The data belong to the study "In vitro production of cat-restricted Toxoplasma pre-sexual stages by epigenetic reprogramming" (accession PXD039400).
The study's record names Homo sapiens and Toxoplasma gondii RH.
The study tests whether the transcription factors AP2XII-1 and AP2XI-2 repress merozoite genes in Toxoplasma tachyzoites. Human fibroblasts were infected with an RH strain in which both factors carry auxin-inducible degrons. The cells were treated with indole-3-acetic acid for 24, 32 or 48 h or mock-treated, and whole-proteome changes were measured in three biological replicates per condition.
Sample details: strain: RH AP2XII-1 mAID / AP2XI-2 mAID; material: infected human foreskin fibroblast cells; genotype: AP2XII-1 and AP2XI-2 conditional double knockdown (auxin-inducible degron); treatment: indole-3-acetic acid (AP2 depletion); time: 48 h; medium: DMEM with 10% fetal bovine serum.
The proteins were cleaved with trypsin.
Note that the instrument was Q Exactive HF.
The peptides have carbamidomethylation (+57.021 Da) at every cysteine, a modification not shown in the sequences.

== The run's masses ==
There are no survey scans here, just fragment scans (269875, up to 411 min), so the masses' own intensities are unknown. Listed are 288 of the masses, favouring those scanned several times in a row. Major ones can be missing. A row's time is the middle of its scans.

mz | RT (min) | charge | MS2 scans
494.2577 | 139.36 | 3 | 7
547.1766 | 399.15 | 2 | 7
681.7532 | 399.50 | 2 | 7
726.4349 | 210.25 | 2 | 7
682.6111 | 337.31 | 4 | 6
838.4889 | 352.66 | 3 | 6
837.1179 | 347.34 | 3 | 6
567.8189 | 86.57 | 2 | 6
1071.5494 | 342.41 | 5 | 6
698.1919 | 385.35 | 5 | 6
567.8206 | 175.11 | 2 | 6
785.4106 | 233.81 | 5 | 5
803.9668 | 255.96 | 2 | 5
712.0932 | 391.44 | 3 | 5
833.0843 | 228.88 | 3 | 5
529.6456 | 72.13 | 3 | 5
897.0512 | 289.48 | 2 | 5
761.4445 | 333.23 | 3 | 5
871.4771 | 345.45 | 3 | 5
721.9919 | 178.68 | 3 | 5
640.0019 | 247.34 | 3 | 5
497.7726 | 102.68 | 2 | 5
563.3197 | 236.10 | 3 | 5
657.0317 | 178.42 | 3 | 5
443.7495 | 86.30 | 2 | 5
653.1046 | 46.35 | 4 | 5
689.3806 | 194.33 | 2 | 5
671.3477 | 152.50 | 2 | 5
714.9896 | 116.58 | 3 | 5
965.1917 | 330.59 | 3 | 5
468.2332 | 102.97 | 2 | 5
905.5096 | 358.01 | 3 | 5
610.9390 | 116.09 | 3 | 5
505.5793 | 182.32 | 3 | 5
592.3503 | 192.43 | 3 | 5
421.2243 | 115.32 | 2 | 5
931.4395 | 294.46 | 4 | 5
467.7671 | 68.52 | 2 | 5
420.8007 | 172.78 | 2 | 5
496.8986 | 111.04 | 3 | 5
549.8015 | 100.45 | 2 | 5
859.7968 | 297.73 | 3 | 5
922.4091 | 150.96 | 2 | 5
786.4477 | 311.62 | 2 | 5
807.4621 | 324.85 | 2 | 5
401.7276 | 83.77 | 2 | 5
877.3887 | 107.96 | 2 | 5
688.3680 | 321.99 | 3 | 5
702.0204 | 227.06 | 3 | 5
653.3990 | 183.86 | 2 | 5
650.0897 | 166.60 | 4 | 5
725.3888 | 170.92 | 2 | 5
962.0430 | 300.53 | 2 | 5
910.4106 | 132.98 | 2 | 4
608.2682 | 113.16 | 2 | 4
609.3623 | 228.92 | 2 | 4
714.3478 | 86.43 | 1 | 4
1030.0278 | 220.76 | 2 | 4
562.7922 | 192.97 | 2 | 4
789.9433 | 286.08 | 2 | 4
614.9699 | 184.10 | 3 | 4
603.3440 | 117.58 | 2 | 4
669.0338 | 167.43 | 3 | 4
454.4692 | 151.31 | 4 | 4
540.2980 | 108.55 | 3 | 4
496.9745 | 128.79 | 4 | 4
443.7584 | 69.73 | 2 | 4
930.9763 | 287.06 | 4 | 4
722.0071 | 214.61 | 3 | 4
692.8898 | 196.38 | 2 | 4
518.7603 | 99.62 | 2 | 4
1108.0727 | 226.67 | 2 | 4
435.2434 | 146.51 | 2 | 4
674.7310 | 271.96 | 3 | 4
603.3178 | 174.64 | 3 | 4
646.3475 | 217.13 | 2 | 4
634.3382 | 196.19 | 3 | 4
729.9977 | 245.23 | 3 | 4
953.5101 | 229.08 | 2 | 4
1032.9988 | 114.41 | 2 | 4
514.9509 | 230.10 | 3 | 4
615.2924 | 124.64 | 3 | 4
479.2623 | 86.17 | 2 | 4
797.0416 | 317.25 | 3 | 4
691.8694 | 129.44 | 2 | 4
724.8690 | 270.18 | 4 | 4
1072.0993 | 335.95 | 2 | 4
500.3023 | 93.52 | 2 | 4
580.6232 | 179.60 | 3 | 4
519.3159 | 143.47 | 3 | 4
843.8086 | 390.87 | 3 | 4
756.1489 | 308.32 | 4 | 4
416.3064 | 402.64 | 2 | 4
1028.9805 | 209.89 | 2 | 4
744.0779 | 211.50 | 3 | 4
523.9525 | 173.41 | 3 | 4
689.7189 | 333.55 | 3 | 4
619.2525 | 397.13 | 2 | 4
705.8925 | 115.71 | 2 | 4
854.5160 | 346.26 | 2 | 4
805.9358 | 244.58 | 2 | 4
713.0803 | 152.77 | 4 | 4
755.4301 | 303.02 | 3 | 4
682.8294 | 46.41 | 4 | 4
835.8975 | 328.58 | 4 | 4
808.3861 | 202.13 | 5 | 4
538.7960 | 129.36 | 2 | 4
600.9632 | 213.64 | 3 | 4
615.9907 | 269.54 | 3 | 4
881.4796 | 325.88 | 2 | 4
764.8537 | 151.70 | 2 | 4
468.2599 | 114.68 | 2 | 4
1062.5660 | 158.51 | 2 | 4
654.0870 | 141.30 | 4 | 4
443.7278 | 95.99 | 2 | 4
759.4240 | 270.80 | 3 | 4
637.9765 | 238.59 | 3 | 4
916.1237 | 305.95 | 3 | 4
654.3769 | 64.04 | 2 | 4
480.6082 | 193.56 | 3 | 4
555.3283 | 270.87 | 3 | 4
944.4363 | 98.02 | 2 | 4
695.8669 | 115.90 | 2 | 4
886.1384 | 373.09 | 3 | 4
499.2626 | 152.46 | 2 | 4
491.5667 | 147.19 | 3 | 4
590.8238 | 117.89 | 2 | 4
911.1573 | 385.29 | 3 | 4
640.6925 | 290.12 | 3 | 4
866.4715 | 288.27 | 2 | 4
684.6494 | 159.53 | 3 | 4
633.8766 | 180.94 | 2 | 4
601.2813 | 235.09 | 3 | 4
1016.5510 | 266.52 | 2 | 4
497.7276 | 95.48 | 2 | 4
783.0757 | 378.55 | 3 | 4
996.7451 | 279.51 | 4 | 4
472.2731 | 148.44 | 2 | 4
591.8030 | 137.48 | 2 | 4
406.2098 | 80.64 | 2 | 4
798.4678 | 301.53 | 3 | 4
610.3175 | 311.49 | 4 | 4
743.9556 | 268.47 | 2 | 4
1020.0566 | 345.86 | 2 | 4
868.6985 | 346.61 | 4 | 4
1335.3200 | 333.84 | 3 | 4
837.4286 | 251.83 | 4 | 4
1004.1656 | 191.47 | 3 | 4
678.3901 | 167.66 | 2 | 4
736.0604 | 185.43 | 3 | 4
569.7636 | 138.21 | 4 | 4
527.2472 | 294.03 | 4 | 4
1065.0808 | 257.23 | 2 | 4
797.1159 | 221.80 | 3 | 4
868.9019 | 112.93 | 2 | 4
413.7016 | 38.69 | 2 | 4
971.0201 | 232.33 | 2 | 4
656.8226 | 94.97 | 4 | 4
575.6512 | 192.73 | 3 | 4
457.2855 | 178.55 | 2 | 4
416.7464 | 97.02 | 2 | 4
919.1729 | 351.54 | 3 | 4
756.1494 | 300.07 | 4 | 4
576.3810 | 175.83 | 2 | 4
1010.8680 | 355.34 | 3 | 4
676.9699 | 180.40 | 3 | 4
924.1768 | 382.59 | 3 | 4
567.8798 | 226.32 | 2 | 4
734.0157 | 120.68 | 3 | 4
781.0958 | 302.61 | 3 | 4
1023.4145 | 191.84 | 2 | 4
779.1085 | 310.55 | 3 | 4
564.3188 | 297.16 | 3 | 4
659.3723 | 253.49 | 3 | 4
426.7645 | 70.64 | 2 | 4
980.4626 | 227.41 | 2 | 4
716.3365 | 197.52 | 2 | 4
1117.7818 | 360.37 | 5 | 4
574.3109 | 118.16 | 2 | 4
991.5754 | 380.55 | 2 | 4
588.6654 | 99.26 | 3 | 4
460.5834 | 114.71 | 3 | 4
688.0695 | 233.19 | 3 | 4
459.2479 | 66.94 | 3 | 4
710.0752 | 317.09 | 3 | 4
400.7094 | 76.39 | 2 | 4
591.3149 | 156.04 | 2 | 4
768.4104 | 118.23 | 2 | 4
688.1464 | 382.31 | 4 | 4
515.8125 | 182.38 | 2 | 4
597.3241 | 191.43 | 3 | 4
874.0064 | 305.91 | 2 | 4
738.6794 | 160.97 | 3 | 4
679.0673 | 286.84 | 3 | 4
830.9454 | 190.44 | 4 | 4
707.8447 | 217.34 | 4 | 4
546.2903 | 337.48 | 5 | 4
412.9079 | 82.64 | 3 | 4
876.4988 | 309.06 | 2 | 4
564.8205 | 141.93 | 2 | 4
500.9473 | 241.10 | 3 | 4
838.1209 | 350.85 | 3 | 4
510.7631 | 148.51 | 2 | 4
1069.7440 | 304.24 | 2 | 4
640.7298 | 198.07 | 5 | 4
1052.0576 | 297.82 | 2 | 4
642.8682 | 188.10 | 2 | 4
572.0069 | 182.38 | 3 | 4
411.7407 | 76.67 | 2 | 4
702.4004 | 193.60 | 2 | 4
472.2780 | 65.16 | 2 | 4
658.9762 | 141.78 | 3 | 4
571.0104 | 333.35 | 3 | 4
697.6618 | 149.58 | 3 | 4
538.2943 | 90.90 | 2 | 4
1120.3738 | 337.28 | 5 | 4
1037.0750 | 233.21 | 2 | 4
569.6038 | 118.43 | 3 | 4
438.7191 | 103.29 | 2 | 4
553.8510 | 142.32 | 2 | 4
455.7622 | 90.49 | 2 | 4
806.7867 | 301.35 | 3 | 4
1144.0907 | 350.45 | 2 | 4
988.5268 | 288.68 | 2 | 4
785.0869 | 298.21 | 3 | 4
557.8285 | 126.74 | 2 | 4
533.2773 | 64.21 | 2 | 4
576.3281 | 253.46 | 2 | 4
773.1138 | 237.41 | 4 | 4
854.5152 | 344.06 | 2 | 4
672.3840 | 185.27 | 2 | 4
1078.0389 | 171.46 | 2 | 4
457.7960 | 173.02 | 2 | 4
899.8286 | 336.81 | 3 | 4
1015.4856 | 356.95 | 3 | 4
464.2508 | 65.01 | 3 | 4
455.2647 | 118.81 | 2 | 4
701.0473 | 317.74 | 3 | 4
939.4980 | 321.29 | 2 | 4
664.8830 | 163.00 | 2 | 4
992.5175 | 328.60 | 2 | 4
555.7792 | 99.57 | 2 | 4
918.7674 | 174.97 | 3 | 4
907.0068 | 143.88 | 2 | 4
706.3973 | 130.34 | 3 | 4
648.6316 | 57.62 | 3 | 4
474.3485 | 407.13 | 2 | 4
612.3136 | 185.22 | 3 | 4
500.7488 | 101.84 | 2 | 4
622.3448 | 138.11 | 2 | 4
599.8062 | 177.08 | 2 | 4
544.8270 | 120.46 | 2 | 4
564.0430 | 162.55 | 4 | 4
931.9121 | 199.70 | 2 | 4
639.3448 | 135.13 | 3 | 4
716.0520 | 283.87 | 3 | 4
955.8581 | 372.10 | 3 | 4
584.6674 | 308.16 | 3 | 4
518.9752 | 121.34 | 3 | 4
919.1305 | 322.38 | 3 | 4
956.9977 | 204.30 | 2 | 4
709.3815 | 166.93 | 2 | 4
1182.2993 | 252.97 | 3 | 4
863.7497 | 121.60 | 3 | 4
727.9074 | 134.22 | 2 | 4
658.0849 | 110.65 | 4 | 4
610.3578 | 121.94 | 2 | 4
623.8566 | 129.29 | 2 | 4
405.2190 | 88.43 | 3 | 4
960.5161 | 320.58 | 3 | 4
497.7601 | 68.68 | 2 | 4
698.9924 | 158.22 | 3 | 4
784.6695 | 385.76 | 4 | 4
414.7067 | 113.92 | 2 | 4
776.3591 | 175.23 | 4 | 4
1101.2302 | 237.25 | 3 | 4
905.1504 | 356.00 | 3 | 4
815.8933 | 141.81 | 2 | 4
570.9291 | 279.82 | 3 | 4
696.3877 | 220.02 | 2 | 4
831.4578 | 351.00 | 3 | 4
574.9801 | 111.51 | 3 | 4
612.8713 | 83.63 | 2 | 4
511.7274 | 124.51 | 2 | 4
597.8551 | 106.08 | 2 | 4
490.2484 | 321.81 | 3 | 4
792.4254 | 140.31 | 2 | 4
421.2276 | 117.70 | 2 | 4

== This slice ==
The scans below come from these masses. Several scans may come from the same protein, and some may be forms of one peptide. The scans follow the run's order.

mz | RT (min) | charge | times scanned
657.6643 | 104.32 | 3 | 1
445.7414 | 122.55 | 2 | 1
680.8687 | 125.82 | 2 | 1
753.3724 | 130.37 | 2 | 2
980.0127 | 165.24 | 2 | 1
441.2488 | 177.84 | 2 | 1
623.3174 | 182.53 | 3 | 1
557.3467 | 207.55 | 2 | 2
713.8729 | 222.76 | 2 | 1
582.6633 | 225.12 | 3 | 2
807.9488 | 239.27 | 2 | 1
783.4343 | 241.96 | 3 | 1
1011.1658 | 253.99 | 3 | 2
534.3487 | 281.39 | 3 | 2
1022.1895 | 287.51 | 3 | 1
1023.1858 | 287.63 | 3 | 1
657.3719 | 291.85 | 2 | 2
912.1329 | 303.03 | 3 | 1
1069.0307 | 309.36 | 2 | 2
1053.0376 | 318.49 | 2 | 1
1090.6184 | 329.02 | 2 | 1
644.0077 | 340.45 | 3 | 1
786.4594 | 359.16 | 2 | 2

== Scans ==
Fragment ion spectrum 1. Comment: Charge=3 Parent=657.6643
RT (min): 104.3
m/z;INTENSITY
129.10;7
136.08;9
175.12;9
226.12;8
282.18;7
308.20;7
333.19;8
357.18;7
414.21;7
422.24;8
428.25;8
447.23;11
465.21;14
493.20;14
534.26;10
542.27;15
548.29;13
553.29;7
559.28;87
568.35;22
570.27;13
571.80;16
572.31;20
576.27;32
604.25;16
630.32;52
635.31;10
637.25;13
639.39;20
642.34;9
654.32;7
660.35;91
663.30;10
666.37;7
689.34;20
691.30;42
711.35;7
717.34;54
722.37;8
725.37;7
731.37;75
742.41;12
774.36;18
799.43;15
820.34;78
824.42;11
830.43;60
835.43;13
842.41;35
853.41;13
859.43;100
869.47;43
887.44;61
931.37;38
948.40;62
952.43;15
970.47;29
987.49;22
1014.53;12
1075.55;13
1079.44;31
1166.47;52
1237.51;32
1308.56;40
Candidates, best first:
1) FHGDFLLGPQQTAPEASR (99%)
Source protein: Uncharacterized protein (TGRH88_025830, A0A7J6K9Q3, Toxoplasma gondii)
Interpreted peaks:
| m/z | ion |
|---|---|
| 859.43 | y8 |
| 559.28 | y5 |
| 731.37 | y7 |
| 887.44 | b8 |
| 830.43 | b7 |
| 717.34 | b6 |
| 630.32 | y6 |
| 970.47 | y9-NH3 |
| 987.49 | y9 |
| 689.34 | a6 |
| 604.25 | b5 |
| 534.26 | y10-NH3++ |
| 175.12 | y1 |
| 333.19 | y3 |
| 357.18 | y7-H2O++ |

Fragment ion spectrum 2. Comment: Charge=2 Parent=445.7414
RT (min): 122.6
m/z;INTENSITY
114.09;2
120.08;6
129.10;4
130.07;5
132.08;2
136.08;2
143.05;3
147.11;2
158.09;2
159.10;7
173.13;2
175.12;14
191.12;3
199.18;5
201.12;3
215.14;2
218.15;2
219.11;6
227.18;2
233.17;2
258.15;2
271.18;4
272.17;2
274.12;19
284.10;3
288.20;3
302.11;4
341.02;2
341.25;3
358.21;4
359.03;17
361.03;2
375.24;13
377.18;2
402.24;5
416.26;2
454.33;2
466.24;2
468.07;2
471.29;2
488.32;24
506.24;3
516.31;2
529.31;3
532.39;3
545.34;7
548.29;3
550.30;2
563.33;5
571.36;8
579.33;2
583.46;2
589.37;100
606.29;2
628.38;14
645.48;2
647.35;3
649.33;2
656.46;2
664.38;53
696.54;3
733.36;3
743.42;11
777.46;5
Candidates, best first:
1) DWTLSLR (99%)
Source protein: Putative small nuclear ribonucleoprotein polypeptide A (BN1205_026290, B9PHV0, Toxoplasma gondii)
Interpreted peaks:
| m/z | ion |
|---|---|
| 589.37 | y5 |
| 488.32 | y4 |
| 274.12 | a2 |
| 175.12 | y1 |
| 375.24 | y3 |
| 571.36 | y5-H2O |
| 358.21 | y3-NH3 |
| 302.11 | b2 |
| 271.18 | y2-NH3 |
| 288.20 | y2 |
| 201.12 | int(LS) |
| 284.10 | b2-H2O |
| 158.09 | y1-NH3 |
| 173.13 | int(LS-CO) |
| 215.14 | int(TL) |
| 471.29 | y4-NH3 |

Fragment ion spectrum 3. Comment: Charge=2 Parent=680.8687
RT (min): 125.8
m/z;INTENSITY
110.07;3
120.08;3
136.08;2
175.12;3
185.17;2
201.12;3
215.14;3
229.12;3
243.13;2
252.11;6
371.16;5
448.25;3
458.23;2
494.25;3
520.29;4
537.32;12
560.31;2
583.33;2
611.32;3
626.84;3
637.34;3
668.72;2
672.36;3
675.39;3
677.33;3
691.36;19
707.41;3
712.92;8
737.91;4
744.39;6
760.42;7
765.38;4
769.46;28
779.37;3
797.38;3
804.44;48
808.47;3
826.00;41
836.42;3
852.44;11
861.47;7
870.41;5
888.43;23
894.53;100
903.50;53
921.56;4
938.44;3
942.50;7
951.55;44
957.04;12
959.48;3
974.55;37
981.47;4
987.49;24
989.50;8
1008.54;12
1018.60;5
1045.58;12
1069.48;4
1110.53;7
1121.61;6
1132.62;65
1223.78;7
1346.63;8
Candidates, best first:
1) VESAAVLCALATR (99%)
Source protein: Uncharacterized protein (TGRH88_025830, A0A7J6K9Q3, Toxoplasma gondii)
Interpreted peaks:
| m/z | ion |
|---|---|
| 1132.62 | y11 |
| 903.50 | y8 |
| 804.44 | y7 |
| 974.55 | y9 |
| 691.36 | y6 |
| 1045.58 | y10 |
| 229.12 | b2 |
| 201.12 | a2 |
| 175.12 | y1 |
| 672.36 | parent-NH3++ |
| 458.23 | b5 |

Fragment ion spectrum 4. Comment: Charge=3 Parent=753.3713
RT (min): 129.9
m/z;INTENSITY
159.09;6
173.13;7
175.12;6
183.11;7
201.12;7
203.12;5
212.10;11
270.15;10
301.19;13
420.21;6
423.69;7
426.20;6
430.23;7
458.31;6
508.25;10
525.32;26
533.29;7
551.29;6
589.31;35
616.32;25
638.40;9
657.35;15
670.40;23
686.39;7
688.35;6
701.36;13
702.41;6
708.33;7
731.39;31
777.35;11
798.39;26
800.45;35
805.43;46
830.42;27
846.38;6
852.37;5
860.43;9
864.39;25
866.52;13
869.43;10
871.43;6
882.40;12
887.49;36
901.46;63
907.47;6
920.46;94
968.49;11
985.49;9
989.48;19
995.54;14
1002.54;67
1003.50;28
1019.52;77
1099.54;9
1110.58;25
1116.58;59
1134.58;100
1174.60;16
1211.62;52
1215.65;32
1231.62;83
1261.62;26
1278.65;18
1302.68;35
Candidates, best first:
1) HDSPASLSSLSSSVACPDVIAR as its M+2 isotope (90%)
Source protein: Uncharacterized protein (TGRH88_025830, A0A7J6K9Q3, Toxoplasma gondii)
Interpreted peaks:
| m/z | ion |
|---|---|
| 901.46 | y8 |
| 830.42 | y7 |
| 1261.62 | y12 |
| 864.39 | b9-H2O |
| 670.40 | y6 |
| 1174.60 | y11 |
| 882.40 | b9 |
| 777.35 | b8-H2O |
| 708.33 | b7 |
| 175.12 | y1 |
| 458.31 | y4 |

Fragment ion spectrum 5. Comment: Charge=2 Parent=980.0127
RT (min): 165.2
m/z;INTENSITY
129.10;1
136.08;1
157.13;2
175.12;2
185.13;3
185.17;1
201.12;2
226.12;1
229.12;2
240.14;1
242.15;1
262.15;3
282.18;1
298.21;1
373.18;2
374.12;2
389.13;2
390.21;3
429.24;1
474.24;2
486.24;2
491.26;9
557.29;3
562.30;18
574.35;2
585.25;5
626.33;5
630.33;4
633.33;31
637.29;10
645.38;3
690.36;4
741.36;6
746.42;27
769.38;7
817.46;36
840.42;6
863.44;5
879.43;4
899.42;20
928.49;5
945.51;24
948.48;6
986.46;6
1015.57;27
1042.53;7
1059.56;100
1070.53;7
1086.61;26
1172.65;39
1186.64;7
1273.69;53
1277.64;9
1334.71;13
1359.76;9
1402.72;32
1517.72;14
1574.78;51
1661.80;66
Candidates, best first:
1) ALLSGDETLNQALAATQSR (99%)
Source protein: Uncharacterized protein (TGRH88_025830, A0A7J6K9Q3, Toxoplasma gondii)
Interpreted peaks:
| m/z | ion |
|---|---|
| 1059.56 | y10 |
| 1661.80 | y16 |
| 1273.69 | y12 |
| 1574.78 | y15 |
| 1172.65 | y11 |
| 817.46 | y8 |
| 1402.72 | y13 |
| 633.33 | y6 |
| 746.42 | y7 |
| 945.51 | y9 |
| 562.30 | y5 |
| 491.26 | y4 |
| 1042.53 | y10-NH3 |
| 769.38 | b8-H2O |
| 928.49 | y9-NH3 |
| 879.43 | y17-NH3++ |
| 262.15 | y2 |
| 185.13 | b2 |
| 390.21 | y3 |
| 557.29 | b6 |
| 175.12 | y1 |
| 157.13 | a2 |
| 474.24 | y4-NH3 |
| 201.12 | int(LS) |
| 389.13 | int(SGDE) |
| 298.21 | b3 |

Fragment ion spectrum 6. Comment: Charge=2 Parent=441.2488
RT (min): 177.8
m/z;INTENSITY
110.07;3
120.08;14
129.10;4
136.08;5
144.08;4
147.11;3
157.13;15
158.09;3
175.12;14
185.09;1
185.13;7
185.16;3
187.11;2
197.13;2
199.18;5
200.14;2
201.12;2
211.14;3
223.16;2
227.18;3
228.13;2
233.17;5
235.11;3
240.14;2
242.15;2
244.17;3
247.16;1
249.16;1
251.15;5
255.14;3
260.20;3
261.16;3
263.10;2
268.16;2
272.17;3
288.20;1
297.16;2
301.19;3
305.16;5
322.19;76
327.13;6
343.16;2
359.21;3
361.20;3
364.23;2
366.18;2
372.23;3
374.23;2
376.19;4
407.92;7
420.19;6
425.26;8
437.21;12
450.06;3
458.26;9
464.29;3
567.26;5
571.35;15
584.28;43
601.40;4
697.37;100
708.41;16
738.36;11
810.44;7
Candidates, best first:
1) ALLFDFR (99%)
Source protein: Uncharacterized protein (TGRH88_025830, A0A7J6K9Q3, Toxoplasma gondii)
Interpreted peaks:
| m/z | ion |
|---|---|
| 697.37 | y5 |
| 322.19 | y2 |
| 584.28 | y4 |
| 157.13 | a2 |
| 120.08 | imm(F) |
| 175.12 | y1 |
| 437.21 | y3 |
| 185.13 | b2 |
| 420.19 | y3-NH3 |
| 199.18 | int(LL-CO) |
| 567.26 | y4-NH3 |
| 305.16 | y2-NH3 |
| 233.17 | int(LF-CO) |
| 376.19 | int(LFD) |
| 227.18 | int(LL) |
| 158.09 | y1-NH3 |
| 235.11 | int(FD-CO) |
| 261.16 | int(LF) |
| 263.10 | int(FD) |

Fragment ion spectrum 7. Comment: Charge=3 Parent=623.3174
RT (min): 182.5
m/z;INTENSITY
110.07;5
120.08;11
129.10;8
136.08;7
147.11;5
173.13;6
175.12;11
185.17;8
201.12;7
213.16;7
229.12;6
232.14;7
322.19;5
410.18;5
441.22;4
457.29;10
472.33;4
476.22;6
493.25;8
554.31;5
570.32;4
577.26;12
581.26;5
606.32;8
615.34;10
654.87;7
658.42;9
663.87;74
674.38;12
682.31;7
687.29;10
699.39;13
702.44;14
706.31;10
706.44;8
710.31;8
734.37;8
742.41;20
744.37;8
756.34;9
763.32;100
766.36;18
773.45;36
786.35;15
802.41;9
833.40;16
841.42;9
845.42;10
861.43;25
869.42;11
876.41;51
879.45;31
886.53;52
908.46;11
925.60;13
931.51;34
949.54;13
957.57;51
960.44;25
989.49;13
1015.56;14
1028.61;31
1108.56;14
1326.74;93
Candidates, best first:
1) QQHVWSLLLGETEDGR (99%)
Source protein: Uncharacterized protein (TGRH88_025830, A0A7J6K9Q3, Toxoplasma gondii)
Interpreted peaks:
| m/z | ion |
|---|---|
| 763.32 | y7 |
| 876.41 | y8 |
| 879.45 | b7 |
| 861.43 | b7-H2O |
| 766.36 | b6 |
| 989.49 | y9 |
| 577.26 | y5 |
| 175.12 | y1 |
| 706.31 | y6 |
| 493.25 | b4 |
| 232.14 | y2 |
| 476.22 | b4-NH3 |
| 110.07 | imm(H) |
Likely co-fragmented peptide: VLVCAPSNAAIDEILKR (3+, m/z 623.68): b2 213.16, y5 658.42, y6 773.45, y7 886.53, y8 957.57, y9 1028.61, y12 1326.74

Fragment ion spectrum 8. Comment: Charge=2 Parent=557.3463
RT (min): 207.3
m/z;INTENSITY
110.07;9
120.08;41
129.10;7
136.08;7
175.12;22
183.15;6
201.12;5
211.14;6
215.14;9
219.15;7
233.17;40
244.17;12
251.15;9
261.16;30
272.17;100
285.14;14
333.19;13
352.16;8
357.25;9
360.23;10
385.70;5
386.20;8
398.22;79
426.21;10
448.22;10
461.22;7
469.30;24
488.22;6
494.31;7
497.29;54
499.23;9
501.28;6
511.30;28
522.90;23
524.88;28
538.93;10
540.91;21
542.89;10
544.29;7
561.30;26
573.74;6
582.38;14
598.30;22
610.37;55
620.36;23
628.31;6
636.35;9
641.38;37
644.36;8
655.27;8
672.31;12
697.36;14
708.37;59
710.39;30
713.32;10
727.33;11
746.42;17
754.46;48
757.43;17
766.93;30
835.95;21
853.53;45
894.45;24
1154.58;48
Candidates, best first:
1) LFVIFHLPK (99%)
Source protein: Putative small nuclear ribonucleoprotein polypeptide A (BN1205_026290, B9PHV0, Toxoplasma gondii)
Interpreted peaks:
| m/z | ion |
|---|---|
| 398.22 | int(IFH) |
| 497.29 | int(VIFH) |
| 754.46 | y6 |
| 853.53 | y7 |
| 120.08 | imm(F) |
| 233.17 | a2 |
| 641.38 | y5 |
| 261.16 | b2 |
| 511.30 | int(IFHL) |
| 757.43 | b6 |
| 244.17 | y2 |
| 360.23 | b3 |
| 110.07 | imm(H) |
| 357.25 | y3 |
| 129.10 | y1-H2O |
| 494.31 | y4 |

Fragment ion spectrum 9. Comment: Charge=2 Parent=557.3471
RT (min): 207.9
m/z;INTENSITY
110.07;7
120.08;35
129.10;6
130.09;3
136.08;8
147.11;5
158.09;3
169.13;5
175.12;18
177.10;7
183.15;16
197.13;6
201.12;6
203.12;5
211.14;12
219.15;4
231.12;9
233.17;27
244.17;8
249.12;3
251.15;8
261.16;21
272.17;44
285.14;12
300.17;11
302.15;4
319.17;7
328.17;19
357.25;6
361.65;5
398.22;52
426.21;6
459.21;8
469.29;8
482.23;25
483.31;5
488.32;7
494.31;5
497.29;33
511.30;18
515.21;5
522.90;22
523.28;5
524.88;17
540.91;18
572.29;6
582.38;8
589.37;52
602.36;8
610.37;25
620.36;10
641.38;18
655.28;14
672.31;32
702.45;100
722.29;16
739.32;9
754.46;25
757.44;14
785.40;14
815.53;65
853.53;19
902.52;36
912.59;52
Same precursor as scan 8. The peaks in common include that scan's b2, b6, y2, y3, y4, y5, y6 and y7.
Candidates, best first:
1) LFVIFHLPK (99%)
Source protein: Putative small nuclear ribonucleoprotein polypeptide A (BN1205_026290, B9PHV0, Toxoplasma gondii)
Interpreted peaks:
| m/z | ion |
|---|---|
| 120.08 | imm(F) |
| 233.17 | a2 |
| 754.46 | y6 |
| 261.16 | b2 |
| 853.53 | y7 |
| 641.38 | y5 |
| 757.44 | b6 |
| 244.17 | y2 |
| 110.07 | imm(H) |
| 129.10 | y1-H2O |
| 357.25 | y3 |
| 147.11 | y1 |
| 494.31 | y4 |
| 130.09 | y1-NH3 |

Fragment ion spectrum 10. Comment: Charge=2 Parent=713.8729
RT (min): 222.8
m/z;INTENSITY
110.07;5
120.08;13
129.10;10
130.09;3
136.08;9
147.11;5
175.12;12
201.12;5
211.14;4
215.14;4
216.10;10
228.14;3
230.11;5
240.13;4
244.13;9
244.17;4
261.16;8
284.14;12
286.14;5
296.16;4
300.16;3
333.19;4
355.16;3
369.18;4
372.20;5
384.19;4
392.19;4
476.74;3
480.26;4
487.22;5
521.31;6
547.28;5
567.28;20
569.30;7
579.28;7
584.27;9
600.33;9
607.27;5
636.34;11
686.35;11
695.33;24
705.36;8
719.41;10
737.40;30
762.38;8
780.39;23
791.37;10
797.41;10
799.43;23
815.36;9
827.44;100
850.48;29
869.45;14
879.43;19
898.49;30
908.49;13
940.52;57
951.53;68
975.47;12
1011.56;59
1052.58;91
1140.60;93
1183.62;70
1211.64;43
Candidates, best first:
1) NTAEALLFSFSAR (99%)
Source protein: Uncharacterized protein (TGRH88_025830, A0A7J6K9Q3, Toxoplasma gondii)
Interpreted peaks:
| m/z | ion |
|---|---|
| 827.44 | y7 |
| 1140.60 | y10 |
| 1011.56 | y9 |
| 940.52 | y8 |
| 1211.64 | y11 |
| 567.28 | y5 |
| 120.08 | imm(F) |
| 175.12 | y1 |
| 216.10 | b2 |
| 705.36 | parent-NH3++ |
| 487.22 | b5 |
| 333.19 | y3 |
| 480.26 | y4 |

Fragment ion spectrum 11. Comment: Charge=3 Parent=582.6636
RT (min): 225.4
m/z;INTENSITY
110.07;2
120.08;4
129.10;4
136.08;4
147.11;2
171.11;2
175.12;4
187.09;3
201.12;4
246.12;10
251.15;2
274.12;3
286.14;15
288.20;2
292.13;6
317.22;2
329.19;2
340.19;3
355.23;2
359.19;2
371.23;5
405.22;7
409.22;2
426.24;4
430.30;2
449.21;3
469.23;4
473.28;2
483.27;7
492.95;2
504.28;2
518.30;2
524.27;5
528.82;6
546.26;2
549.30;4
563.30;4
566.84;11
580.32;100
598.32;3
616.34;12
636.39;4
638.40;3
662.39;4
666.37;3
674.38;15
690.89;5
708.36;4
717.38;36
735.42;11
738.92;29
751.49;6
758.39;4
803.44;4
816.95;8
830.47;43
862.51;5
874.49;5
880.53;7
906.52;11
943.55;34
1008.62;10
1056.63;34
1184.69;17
Candidates, best first:
1) LGDIYQLLLHPGPPGR (99%)
Source protein: Uncharacterized protein (TGRH88_025830, A0A7J6K9Q3, Toxoplasma gondii)
Interpreted peaks:
| m/z | ion |
|---|---|
| 580.32 | y6 |
| 830.47 | y8 |
| 717.38 | y7 |
| 943.55 | y9 |
| 1056.63 | y10 |
| 1184.69 | y11 |
| 286.14 | b3 |
| 674.38 | y12++ |
| 816.95 | y15++ |
| 483.27 | y5 |
| 405.22 | int(IYQ) |
| 528.82 | y10++ |
| 292.13 | int(YQ) |
| 803.44 | b7 |
| 426.24 | y4 |
| 136.08 | imm(Y) |
| 563.30 | y6-NH3 |
| 175.12 | y1 |
| 449.21 | int(GDIY) |
| 110.07 | imm(H) |
| 518.30 | int(IYQL) |
| 171.11 | b2 |
| 251.15 | int(LH) |
| 409.22 | y4-NH3 |
| 355.23 | int(QLL) |
| 329.19 | y3 |
| 359.19 | y7++ |

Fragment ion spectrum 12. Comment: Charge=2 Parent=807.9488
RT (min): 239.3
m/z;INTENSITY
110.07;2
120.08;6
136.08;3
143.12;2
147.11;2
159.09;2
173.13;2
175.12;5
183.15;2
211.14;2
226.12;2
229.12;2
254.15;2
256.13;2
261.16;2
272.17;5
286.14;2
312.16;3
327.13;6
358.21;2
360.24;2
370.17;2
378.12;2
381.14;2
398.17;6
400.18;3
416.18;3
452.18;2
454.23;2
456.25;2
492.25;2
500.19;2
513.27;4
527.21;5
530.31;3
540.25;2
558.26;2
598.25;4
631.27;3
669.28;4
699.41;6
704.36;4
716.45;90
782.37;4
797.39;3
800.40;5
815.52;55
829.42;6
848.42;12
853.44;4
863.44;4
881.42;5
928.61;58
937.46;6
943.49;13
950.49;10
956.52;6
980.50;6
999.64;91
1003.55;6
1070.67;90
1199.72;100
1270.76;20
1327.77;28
Candidates, best first:
1) ESAGAEAALVPIFLAR (99%)
Source protein: Uncharacterized protein (TGRH88_025830, A0A7J6K9Q3, Toxoplasma gondii)
Interpreted peaks:
| m/z | ion |
|---|---|
| 1199.72 | y11 |
| 999.64 | y9 |
| 716.45 | y6 |
| 1070.67 | y10 |
| 928.61 | y8 |
| 815.52 | y7 |
| 1327.77 | y13 |
| 1270.76 | y12 |
| 398.17 | b5-H2O |
| 120.08 | imm(F) |
| 327.13 | b4-H2O |
| 527.21 | b6-H2O |
| 175.12 | y1 |
| 598.25 | b7-H2O |
| 669.28 | b8-H2O |
| 782.37 | b9-H2O |
| 416.18 | b5 |
| 211.14 | int(PI) |
| 183.15 | int(PI-CO) |
| 261.16 | int(IF) |
| 358.21 | int(PIF) |

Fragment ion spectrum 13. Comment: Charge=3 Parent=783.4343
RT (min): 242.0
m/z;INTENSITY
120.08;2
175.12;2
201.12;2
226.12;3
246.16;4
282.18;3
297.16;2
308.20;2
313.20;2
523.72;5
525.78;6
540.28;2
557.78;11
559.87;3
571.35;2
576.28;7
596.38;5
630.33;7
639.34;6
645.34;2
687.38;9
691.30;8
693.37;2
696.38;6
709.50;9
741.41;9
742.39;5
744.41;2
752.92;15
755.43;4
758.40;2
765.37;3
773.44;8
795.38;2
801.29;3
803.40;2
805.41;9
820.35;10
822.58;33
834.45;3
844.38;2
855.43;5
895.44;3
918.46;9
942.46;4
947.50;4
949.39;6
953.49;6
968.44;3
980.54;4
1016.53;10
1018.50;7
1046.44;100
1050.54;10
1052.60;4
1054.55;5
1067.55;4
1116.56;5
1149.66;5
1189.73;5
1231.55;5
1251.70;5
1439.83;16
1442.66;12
Candidates, best first:
1) KALLAVLLPQAALPEEDASGDAR (90%)
Source protein: Uncharacterized protein (TGRH88_025830, A0A7J6K9Q3, Toxoplasma gondii)
Interpreted peaks:
| m/z | ion |
|---|---|
| 1046.44 | y10 |
| 822.58 | b8 |
| 820.35 | y8 |
| 709.50 | b7 |
| 691.30 | y7 |
| 576.28 | y6 |
| 949.39 | y9 |
| 953.49 | y19-NH3++ |
| 523.72 | y10++ |
| 246.16 | y2 |
| 282.18 | int(ALP) |
| 226.12 | int(PQ) |
| 559.87 | b11++ |
| 297.16 | int(PQA) |
| 175.12 | y1 |

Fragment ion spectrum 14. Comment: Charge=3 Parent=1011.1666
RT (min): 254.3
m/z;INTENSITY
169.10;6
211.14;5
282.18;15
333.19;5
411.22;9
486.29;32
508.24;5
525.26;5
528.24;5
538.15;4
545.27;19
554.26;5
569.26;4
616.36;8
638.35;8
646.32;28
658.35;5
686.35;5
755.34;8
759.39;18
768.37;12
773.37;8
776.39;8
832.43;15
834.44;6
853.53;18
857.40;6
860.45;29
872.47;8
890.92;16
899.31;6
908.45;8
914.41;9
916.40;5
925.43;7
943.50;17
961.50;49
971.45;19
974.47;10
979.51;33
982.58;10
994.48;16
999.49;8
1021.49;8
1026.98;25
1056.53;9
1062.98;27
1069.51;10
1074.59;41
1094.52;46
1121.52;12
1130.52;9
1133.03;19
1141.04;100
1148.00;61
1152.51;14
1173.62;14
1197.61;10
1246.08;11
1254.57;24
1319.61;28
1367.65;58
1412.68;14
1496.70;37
Candidates, best first:
1) IPAIENLGVTQDHFECIDFTDNELLK (99%)
Source protein: Putative small nuclear ribonucleoprotein polypeptide A (BN1205_026290, B9PHV0, Toxoplasma gondii)
Interpreted peaks:
| m/z | ion |
|---|---|
| 1141.04 | y19++ |
| 1367.65 | y11 |
| 961.50 | y8-H2O |
| 1094.52 | y9 |
| 1496.70 | y12 |
| 979.51 | y8 |
| 1062.98 | y17++ |
| 1026.98 | b18++ |
| 1254.57 | y21++ |
| 759.39 | b14-H2O++ |
| 890.92 | y14++ |
| 832.43 | y7 |
| 282.18 | b3 |
| 1246.08 | y21-NH3++ |
| 411.22 | int(PAIE) |
| 616.36 | y5 |
| 638.35 | b6 |
| 169.10 | int(PA) |
| 525.26 | int(PAIEN) |
| 211.14 | b2 |
| 686.35 | b13-NH3++ |

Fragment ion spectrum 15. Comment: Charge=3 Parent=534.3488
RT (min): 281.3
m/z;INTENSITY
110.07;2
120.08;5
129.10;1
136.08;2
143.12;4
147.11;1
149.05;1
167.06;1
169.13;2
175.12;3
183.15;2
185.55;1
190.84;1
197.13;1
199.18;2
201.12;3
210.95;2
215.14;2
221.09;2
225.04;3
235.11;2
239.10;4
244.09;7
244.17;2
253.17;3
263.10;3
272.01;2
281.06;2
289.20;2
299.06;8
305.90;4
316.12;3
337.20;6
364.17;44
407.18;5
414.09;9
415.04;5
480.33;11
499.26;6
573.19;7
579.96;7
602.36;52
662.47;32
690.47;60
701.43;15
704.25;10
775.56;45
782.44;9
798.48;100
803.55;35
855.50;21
Candidates, best first:
1) RPLLPLLPVSLNLR (99%)
Source protein: Uncharacterized protein (TGRH88_025830, A0A7J6K9Q3, Toxoplasma gondii)
Interpreted peaks:
| m/z | ion |
|---|---|
| 798.48 | y7 |
| 690.47 | b6 |
| 602.36 | y5 |
| 775.56 | a7 |
| 803.55 | b7 |
| 662.47 | a6 |
| 701.43 | y6 |
| 480.33 | b4 |
| 175.12 | y1 |
| 201.12 | int(SL) |
| 289.20 | b5++ |
| 169.13 | int(PV-CO) |
| 197.13 | int(PV) |

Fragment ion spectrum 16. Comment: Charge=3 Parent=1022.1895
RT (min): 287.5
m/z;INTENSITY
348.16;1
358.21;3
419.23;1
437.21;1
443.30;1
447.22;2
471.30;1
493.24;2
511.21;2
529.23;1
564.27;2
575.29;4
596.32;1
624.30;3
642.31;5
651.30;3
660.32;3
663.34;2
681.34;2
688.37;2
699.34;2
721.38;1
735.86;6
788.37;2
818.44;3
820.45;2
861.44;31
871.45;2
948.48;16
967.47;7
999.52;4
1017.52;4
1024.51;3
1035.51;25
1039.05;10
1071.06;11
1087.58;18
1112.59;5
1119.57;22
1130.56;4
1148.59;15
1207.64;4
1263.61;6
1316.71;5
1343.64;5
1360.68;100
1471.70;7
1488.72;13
Candidates, best first:
1) SAETGTLPLFLPSYVQPDLSSPLSASSSGR (90%)
Source protein: Uncharacterized protein (TGRH88_025830, A0A7J6K9Q3, Toxoplasma gondii)
Interpreted peaks:
| m/z | ion |
|---|---|
| 1360.68 | y14 |
| 861.44 | y9 |
| 1035.51 | y11 |
| 948.48 | y10 |
| 1148.59 | y12 |
| 1488.72 | y15 |
| 1471.70 | y15-NH3 |
| 1263.61 | y13 |
| 735.86 | y15-H2O++ |
| 642.31 | b7-H2O |
| 1112.59 | b11-H2O |
| 1343.64 | y14-NH3 |
| 1017.52 | b10 |
| 575.29 | int(PSYVQ) |
| 999.52 | b10-H2O |
| 1024.51 | y20++ |
| 651.30 | y7 |
| 358.21 | int(PLF) |
| 660.32 | b7 |
| 564.27 | y6 |
| 493.24 | y5 |
| 447.22 | int(PSYV) |
| 471.30 | int(LPLF) |
| 348.16 | int(PSY) |
| 529.23 | b6-H2O |

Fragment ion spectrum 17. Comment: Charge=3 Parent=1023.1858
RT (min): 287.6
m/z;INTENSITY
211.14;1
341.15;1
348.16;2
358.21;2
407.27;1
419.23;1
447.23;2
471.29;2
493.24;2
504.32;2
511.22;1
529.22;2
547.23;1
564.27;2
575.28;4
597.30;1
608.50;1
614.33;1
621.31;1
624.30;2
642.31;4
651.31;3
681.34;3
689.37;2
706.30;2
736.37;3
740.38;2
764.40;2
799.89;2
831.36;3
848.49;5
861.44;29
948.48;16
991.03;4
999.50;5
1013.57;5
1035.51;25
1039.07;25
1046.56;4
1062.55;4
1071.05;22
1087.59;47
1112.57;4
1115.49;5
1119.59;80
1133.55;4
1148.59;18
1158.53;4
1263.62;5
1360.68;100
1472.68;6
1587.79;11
Candidates, best first:
1) SAETGTLPLFLPSYVQPDLSSPLSASSSGR as its M+3 isotope (65%)
2) SAETGTLPLFLPSYVQ(deam)PDLSSPLSASSSGR as its M+2 isotope (25%)
The extra dalton could be deamidation or an isotope peak.
Source protein: Uncharacterized protein (TGRH88_025830, A0A7J6K9Q3, Toxoplasma gondii)
Interpreted peaks, assuming the first:
| m/z | ion |
|---|---|
| 1360.68 | y14 |
| 861.44 | y9 |
| 1035.51 | y11 |
| 1148.59 | y12 |
| 948.48 | y10 |
| 1587.79 | y16 |
| 1263.62 | y13 |
| 575.28 | int(PSYVQ) |
| 642.31 | b7-H2O |
| 651.31 | y7 |
| 529.22 | b6-H2O |
| 447.23 | int(PSYV) |
| 764.40 | y8 |
| 471.29 | int(LPLF) |
| 358.21 | int(PLF) |
| 564.27 | y6 |
| 493.24 | y5 |
| 348.16 | int(PSY) |
| 341.15 | int(QPD) |
| 211.14 | int(LP) |
| 547.23 | b6 |

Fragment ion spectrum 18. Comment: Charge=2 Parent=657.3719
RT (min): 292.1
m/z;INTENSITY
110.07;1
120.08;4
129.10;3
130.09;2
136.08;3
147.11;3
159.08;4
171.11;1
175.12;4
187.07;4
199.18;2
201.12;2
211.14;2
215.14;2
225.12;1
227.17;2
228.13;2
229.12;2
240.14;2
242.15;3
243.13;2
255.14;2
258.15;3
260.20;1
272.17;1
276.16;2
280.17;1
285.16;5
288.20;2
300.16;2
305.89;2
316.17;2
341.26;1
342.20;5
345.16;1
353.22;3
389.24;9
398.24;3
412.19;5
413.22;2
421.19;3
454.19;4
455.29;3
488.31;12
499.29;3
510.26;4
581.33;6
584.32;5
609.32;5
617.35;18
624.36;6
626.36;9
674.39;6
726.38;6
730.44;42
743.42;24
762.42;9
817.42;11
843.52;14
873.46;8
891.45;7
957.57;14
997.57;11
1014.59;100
Candidates, best first:
1) DAIGNLIEVLEK (99%)
Source protein: Uncharacterized protein (TGRH88_025830, A0A7J6K9Q3, Toxoplasma gondii)
Interpreted peaks:
| m/z | ion |
|---|---|
| 1014.59 | y9 |
| 730.44 | y6 |
| 617.35 | y5 |
| 843.52 | y7 |
| 957.57 | y8 |
| 488.31 | y4 |
| 997.57 | y9-NH3 |
| 389.24 | y3 |
| 285.16 | int(IGN) |
| 342.20 | int(IEV) |
| 187.07 | b2 |
| 454.19 | b5-NH3 |
| 159.08 | a2 |
| 258.15 | y2-H2O |
| 398.24 | int(IGNL) |
| 129.10 | y1-H2O |
| 455.29 | int(LIEV) |
| 242.15 | int(AIG) |
| 147.11 | y1 |
| 499.29 | y9-NH3++ |
| 243.13 | int(IE) |
| 215.14 | int(IE-CO) |
| 276.16 | y2 |
| 201.12 | int(EV-CO) |
| 229.12 | int(EV) |
| 300.16 | b3 |
| 228.13 | int(NL) |
| 199.18 | int(LI-CO) |
| 130.09 | y1-NH3 |
| 227.17 | int(LI) |
| 171.11 | int(IG) |
| 225.12 | int(IE-H2O) |

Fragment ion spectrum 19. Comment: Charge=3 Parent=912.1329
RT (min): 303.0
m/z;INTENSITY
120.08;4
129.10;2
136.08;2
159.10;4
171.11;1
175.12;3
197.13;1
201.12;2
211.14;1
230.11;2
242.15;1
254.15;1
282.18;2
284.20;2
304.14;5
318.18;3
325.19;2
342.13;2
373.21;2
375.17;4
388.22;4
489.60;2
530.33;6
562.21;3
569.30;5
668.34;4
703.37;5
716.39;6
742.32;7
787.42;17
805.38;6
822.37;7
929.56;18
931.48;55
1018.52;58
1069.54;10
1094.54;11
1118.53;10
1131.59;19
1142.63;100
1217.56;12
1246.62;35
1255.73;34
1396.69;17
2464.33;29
Candidates, best first:
1) LAVAPDSFDSLTGTLDLSGSAADLLER (90%)
Source protein: Uncharacterized protein (TGRH88_025830, A0A7J6K9Q3, Toxoplasma gondii)
Interpreted peaks:
| m/z | ion |
|---|---|
| 1018.52 | y10 |
| 931.48 | y9 |
| 1246.62 | y12 |
| 1131.59 | y11 |
| 787.42 | y7 |
| 1217.56 | y24-NH3++ |
| 530.33 | y4 |
| 716.39 | y6 |
| 120.08 | imm(F) |
| 562.21 | int(PDSFD) |
| 175.12 | y1 |
| 201.12 | int(SL) |
| 284.20 | b3 |
| 230.11 | int(SAA) |
| 373.21 | int(LTGT) |
| 171.11 | int(AV) |
| 242.15 | int(AVA) |

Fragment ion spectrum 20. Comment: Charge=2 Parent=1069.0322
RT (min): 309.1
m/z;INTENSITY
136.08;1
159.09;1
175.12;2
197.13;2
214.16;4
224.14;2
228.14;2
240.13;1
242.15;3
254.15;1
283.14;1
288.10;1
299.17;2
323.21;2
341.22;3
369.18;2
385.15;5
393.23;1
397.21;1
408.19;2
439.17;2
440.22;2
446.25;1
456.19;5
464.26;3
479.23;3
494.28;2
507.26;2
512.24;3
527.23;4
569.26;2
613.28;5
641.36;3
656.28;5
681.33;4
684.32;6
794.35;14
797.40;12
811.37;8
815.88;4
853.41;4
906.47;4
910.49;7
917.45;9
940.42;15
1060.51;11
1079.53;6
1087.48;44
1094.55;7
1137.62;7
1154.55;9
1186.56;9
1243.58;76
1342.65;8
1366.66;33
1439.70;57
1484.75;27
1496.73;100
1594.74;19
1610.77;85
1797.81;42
Candidates, best first:
1) QIVWNGPVGVFEW(diox)EAFAR (90%)
Source protein: Phosphoglycerate kinase 1 (PGK1, P00558, Homo sapiens)
Interpreted peaks:
| m/z | ion |
|---|---|
| 1496.73 | y13 |
| 1610.77 | y14 |
| 1243.58 | y10 |
| 1439.70 | y12 |
| 1087.48 | y8 |
| 940.42 | y7 |
| 794.35 | y6-NH3 |
| 1060.51 | parent-NH3++ |
| 1186.56 | y9 |
| 1342.65 | y11 |
| 811.37 | y6 |
| 613.28 | y10-H2O++ |
| 214.16 | a2 |
| 681.33 | b6-NH3 |
| 242.15 | b2 |
| 341.22 | b3 |
| 464.26 | y4 |
| 323.21 | b3-H2O |
| 224.14 | b2-H2O |
| 197.13 | int(PV) |
| 175.12 | y1 |
| 159.09 | imm(W) |
| 393.23 | y3 |
| 254.15 | int(GPV) |

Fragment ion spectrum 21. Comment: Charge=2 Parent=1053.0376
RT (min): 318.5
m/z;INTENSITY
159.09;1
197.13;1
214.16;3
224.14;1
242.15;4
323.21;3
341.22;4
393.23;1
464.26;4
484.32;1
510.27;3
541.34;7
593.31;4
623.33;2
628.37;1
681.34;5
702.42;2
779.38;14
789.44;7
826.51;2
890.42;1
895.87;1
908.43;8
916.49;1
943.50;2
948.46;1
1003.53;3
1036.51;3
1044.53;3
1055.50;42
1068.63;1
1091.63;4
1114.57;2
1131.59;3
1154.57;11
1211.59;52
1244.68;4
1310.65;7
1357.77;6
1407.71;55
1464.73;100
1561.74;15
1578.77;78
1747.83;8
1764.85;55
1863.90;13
Relative to scan 20, the neutral mass is about 31.99 Da lighter. Shared peaks include scan 20's b2, b3, y3 and y4. Moved by the same mass: that scan's y6 to 779.38, y7 to 908.43, y8 to 1055.50, y9 to 1154.57, y10 to 1211.59.
Candidates, best first:
1) QIVWNGPVGVFEWEAFAR (99%)
Source protein: Phosphoglycerate kinase 1 (PGK1, P00558, Homo sapiens)
Interpreted peaks:
| m/z | ion |
|---|---|
| 1464.73 | y13 |
| 1578.77 | y14 |
| 1764.85 | y15 |
| 1407.71 | y12 |
| 1211.59 | y10 |
| 1055.50 | y8 |
| 1561.74 | y14-NH3 |
| 779.38 | y6 |
| 1863.90 | y16 |
| 1154.57 | y9 |
| 908.43 | y7 |
| 1747.83 | y15-NH3 |
| 1310.65 | y11 |
| 681.34 | b6-NH3 |
| 464.26 | y4 |
| 593.31 | y5 |
| 242.15 | b2 |
| 341.22 | b3 |
| 1044.53 | parent-NH3++ |
| 214.16 | a2 |
| 323.21 | b3-H2O |
| 510.27 | b4-NH3 |
| 623.33 | b5-H2O |
| 197.13 | int(PV) |
| 224.14 | b2-H2O |
| 159.09 | imm(W) |
| 393.23 | y3 |
| 890.42 | y7-H2O |

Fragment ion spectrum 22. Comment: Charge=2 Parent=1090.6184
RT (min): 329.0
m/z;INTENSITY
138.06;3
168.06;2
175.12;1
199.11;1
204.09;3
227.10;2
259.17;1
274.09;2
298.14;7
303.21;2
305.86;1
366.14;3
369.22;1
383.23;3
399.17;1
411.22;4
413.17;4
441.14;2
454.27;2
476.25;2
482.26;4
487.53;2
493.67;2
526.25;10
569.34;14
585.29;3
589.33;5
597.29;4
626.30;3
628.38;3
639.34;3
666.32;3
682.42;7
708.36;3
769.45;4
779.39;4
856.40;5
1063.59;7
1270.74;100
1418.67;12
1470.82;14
Candidates, best first:
1) IDPEAIASLPGLTSLILTNNK (90%)
Source protein: Putative small nuclear ribonucleoprotein polypeptide A (BN1205_026290, B9PHV0, Toxoplasma gondii)
Interpreted peaks:
| m/z | ion |
|---|---|
| 1270.74 | y12 |
| 526.25 | b5 |
| 298.14 | int(PEA) |
| 589.33 | y5 |
| 413.17 | int(DPEA) |
| 411.22 | int(PEAI) |
| 779.39 | b8-H2O |
| 482.26 | int(PEAIA) |
| 639.34 | b6 |
| 227.10 | int(PE) |
| 476.25 | y4 |
| 199.11 | int(PE-CO) |

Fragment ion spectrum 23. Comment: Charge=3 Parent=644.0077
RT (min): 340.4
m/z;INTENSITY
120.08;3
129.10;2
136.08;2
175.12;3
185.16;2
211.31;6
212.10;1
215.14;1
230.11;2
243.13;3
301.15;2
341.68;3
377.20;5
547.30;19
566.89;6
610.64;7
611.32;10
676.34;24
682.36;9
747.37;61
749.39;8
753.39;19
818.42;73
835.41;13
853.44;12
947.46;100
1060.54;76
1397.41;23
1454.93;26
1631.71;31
Candidates, best first:
1) TQALGAASAVLEAAESWVR (99%)
Source protein: Uncharacterized protein (TGRH88_025830, A0A7J6K9Q3, Toxoplasma gondii)
Interpreted peaks:
| m/z | ion |
|---|---|
| 947.46 | y8 |
| 1060.54 | y9 |
| 818.42 | y7 |
| 747.37 | y6 |
| 676.34 | y5 |
| 547.30 | y4 |
| 753.39 | b9-H2O |
| 853.44 | b10-NH3 |
| 682.36 | b8-H2O |
| 243.13 | int(LE) |
| 175.12 | y1 |
| 230.11 | b2 |
| 301.15 | b3 |
| 212.10 | b2-H2O |
| 215.14 | int(LE-CO) |

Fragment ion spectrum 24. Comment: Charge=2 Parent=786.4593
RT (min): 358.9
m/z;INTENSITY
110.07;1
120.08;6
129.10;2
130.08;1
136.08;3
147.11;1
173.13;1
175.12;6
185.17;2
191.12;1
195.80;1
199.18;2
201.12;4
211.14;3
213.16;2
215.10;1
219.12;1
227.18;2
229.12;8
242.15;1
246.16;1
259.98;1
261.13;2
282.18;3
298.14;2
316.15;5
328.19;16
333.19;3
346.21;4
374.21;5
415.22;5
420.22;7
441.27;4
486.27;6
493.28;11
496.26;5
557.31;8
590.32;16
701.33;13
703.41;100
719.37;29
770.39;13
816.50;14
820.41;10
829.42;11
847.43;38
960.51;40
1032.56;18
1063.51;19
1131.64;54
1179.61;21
Candidates, best first:
1) LDVLSDLLPLFQAK (99%)
Source protein: Putative small nuclear ribonucleoprotein polypeptide A (BN1205_026290, B9PHV0, Toxoplasma gondii)
Interpreted peaks:
| m/z | ion |
|---|---|
| 703.41 | y6 |
| 1131.64 | y10 |
| 328.19 | b3 |
| 816.50 | y7 |
| 493.28 | y4 |
| 557.31 | int(PLFQA) |
| 229.12 | b2 |
| 486.27 | int(PLFQ) |
| 120.08 | imm(F) |
| 316.15 | int(LSD) |
| 415.22 | int(DVLS) |
| 346.21 | y3 |
| 441.27 | b4 |
| 201.12 | a2 |
| 211.14 | int(LP) |
| 227.18 | int(LL) |
| 298.14 | int(LSD-H2O) |
| 199.18 | int(LL-CO) |
| 213.16 | int(VL) |
| 129.10 | y1-H2O |
| 185.17 | int(VL-CO) |
| 215.10 | int(DV) |
| 147.11 | y1 |
| 130.08 | y1-NH3 |

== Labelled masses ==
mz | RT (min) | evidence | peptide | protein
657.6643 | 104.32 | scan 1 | FHGDFLLGPQQTAPEASR | Uncharacterized protein (A0A7J6K9Q3)
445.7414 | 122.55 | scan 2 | DWTLSLR | Putative small nuclear ribonucleoprotein polypeptide A (B9PHV0)
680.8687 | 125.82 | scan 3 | VESAAVLCALATR | Uncharacterized protein (A0A7J6K9Q3)
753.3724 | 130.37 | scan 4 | HDSPASLSSLSSSVACPDVIAR as its M+2 isotope | Uncharacterized protein (A0A7J6K9Q3)
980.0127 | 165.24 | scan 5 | ALLSGDETLNQALAATQSR | Uncharacterized protein (A0A7J6K9Q3)
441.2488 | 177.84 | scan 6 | ALLFDFR | Uncharacterized protein (A0A7J6K9Q3)
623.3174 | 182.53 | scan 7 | QQHVWSLLLGETEDGR | Uncharacterized protein (A0A7J6K9Q3)
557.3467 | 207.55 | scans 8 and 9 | LFVIFHLPK | Putative small nuclear ribonucleoprotein polypeptide A (B9PHV0)
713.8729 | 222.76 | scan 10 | NTAEALLFSFSAR | Uncharacterized protein (A0A7J6K9Q3)
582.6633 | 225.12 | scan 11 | LGDIYQLLLHPGPPGR | Uncharacterized protein (A0A7J6K9Q3)
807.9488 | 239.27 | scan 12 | ESAGAEAALVPIFLAR | Uncharacterized protein (A0A7J6K9Q3)
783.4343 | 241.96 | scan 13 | KALLAVLLPQAALPEEDASGDAR | Uncharacterized protein (A0A7J6K9Q3)
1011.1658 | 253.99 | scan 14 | IPAIENLGVTQDHFECIDFTDNELLK | Putative small nuclear ribonucleoprotein polypeptide A (B9PHV0)
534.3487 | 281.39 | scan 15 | RPLLPLLPVSLNLR | Uncharacterized protein (A0A7J6K9Q3)
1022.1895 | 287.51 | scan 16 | SAETGTLPLFLPSYVQPDLSSPLSASSSGR | Uncharacterized protein (A0A7J6K9Q3)
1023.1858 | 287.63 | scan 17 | SAETGTLPLFLPSYVQPDLSSPLSASSSGR as its M+3 isotope (uncertain) | Uncharacterized protein (A0A7J6K9Q3)
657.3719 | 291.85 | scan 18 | DAIGNLIEVLEK | Uncharacterized protein (A0A7J6K9Q3)
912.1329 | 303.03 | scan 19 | LAVAPDSFDSLTGTLDLSGSAADLLER | Uncharacterized protein (A0A7J6K9Q3)
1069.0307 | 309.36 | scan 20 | QIVWNGPVGVFEW(diox)EAFAR | PGK1
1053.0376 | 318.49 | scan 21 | QIVWNGPVGVFEWEAFAR | PGK1
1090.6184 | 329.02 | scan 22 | IDPEAIASLPGLTSLILTNNK | Putative small nuclear ribonucleoprotein polypeptide A (B9PHV0)
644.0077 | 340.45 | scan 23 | TQALGAASAVLEAAESWVR | Uncharacterized protein (A0A7J6K9Q3)
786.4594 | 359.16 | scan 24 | LDVLSDLLPLFQAK | Putative small nuclear ribonucleoprotein polypeptide A (B9PHV0)

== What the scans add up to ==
- Scans 1, 3, 4, 5, 6, 7, 10, 11, 12, 13, 15, 16, 17, 18, 19 and 23: 15 peptides of Uncharacterized protein (TGRH88_025830, A0A7J6K9Q3, Toxoplasma gondii). These scans cover residues 182-195, 327-356, 444-459, 685-702, 1174-1192, 1476-1498, 1549-1564, 1579-1597, 1735-1756, 1772-1787, 1992-2004, 2147-2158, 2243-2249 and 2323-2362 of its 2622 residues.
- Scans 2, 8, 9, 14, 22 and 24: 5 peptides of Putative small nuclear ribonucleoprotein polypeptide A (BN1205_026290, B9PHV0, Toxoplasma gondii). These scans cover residues 20-26, 30-55, 78-112 and 132-140 of its 254 residues.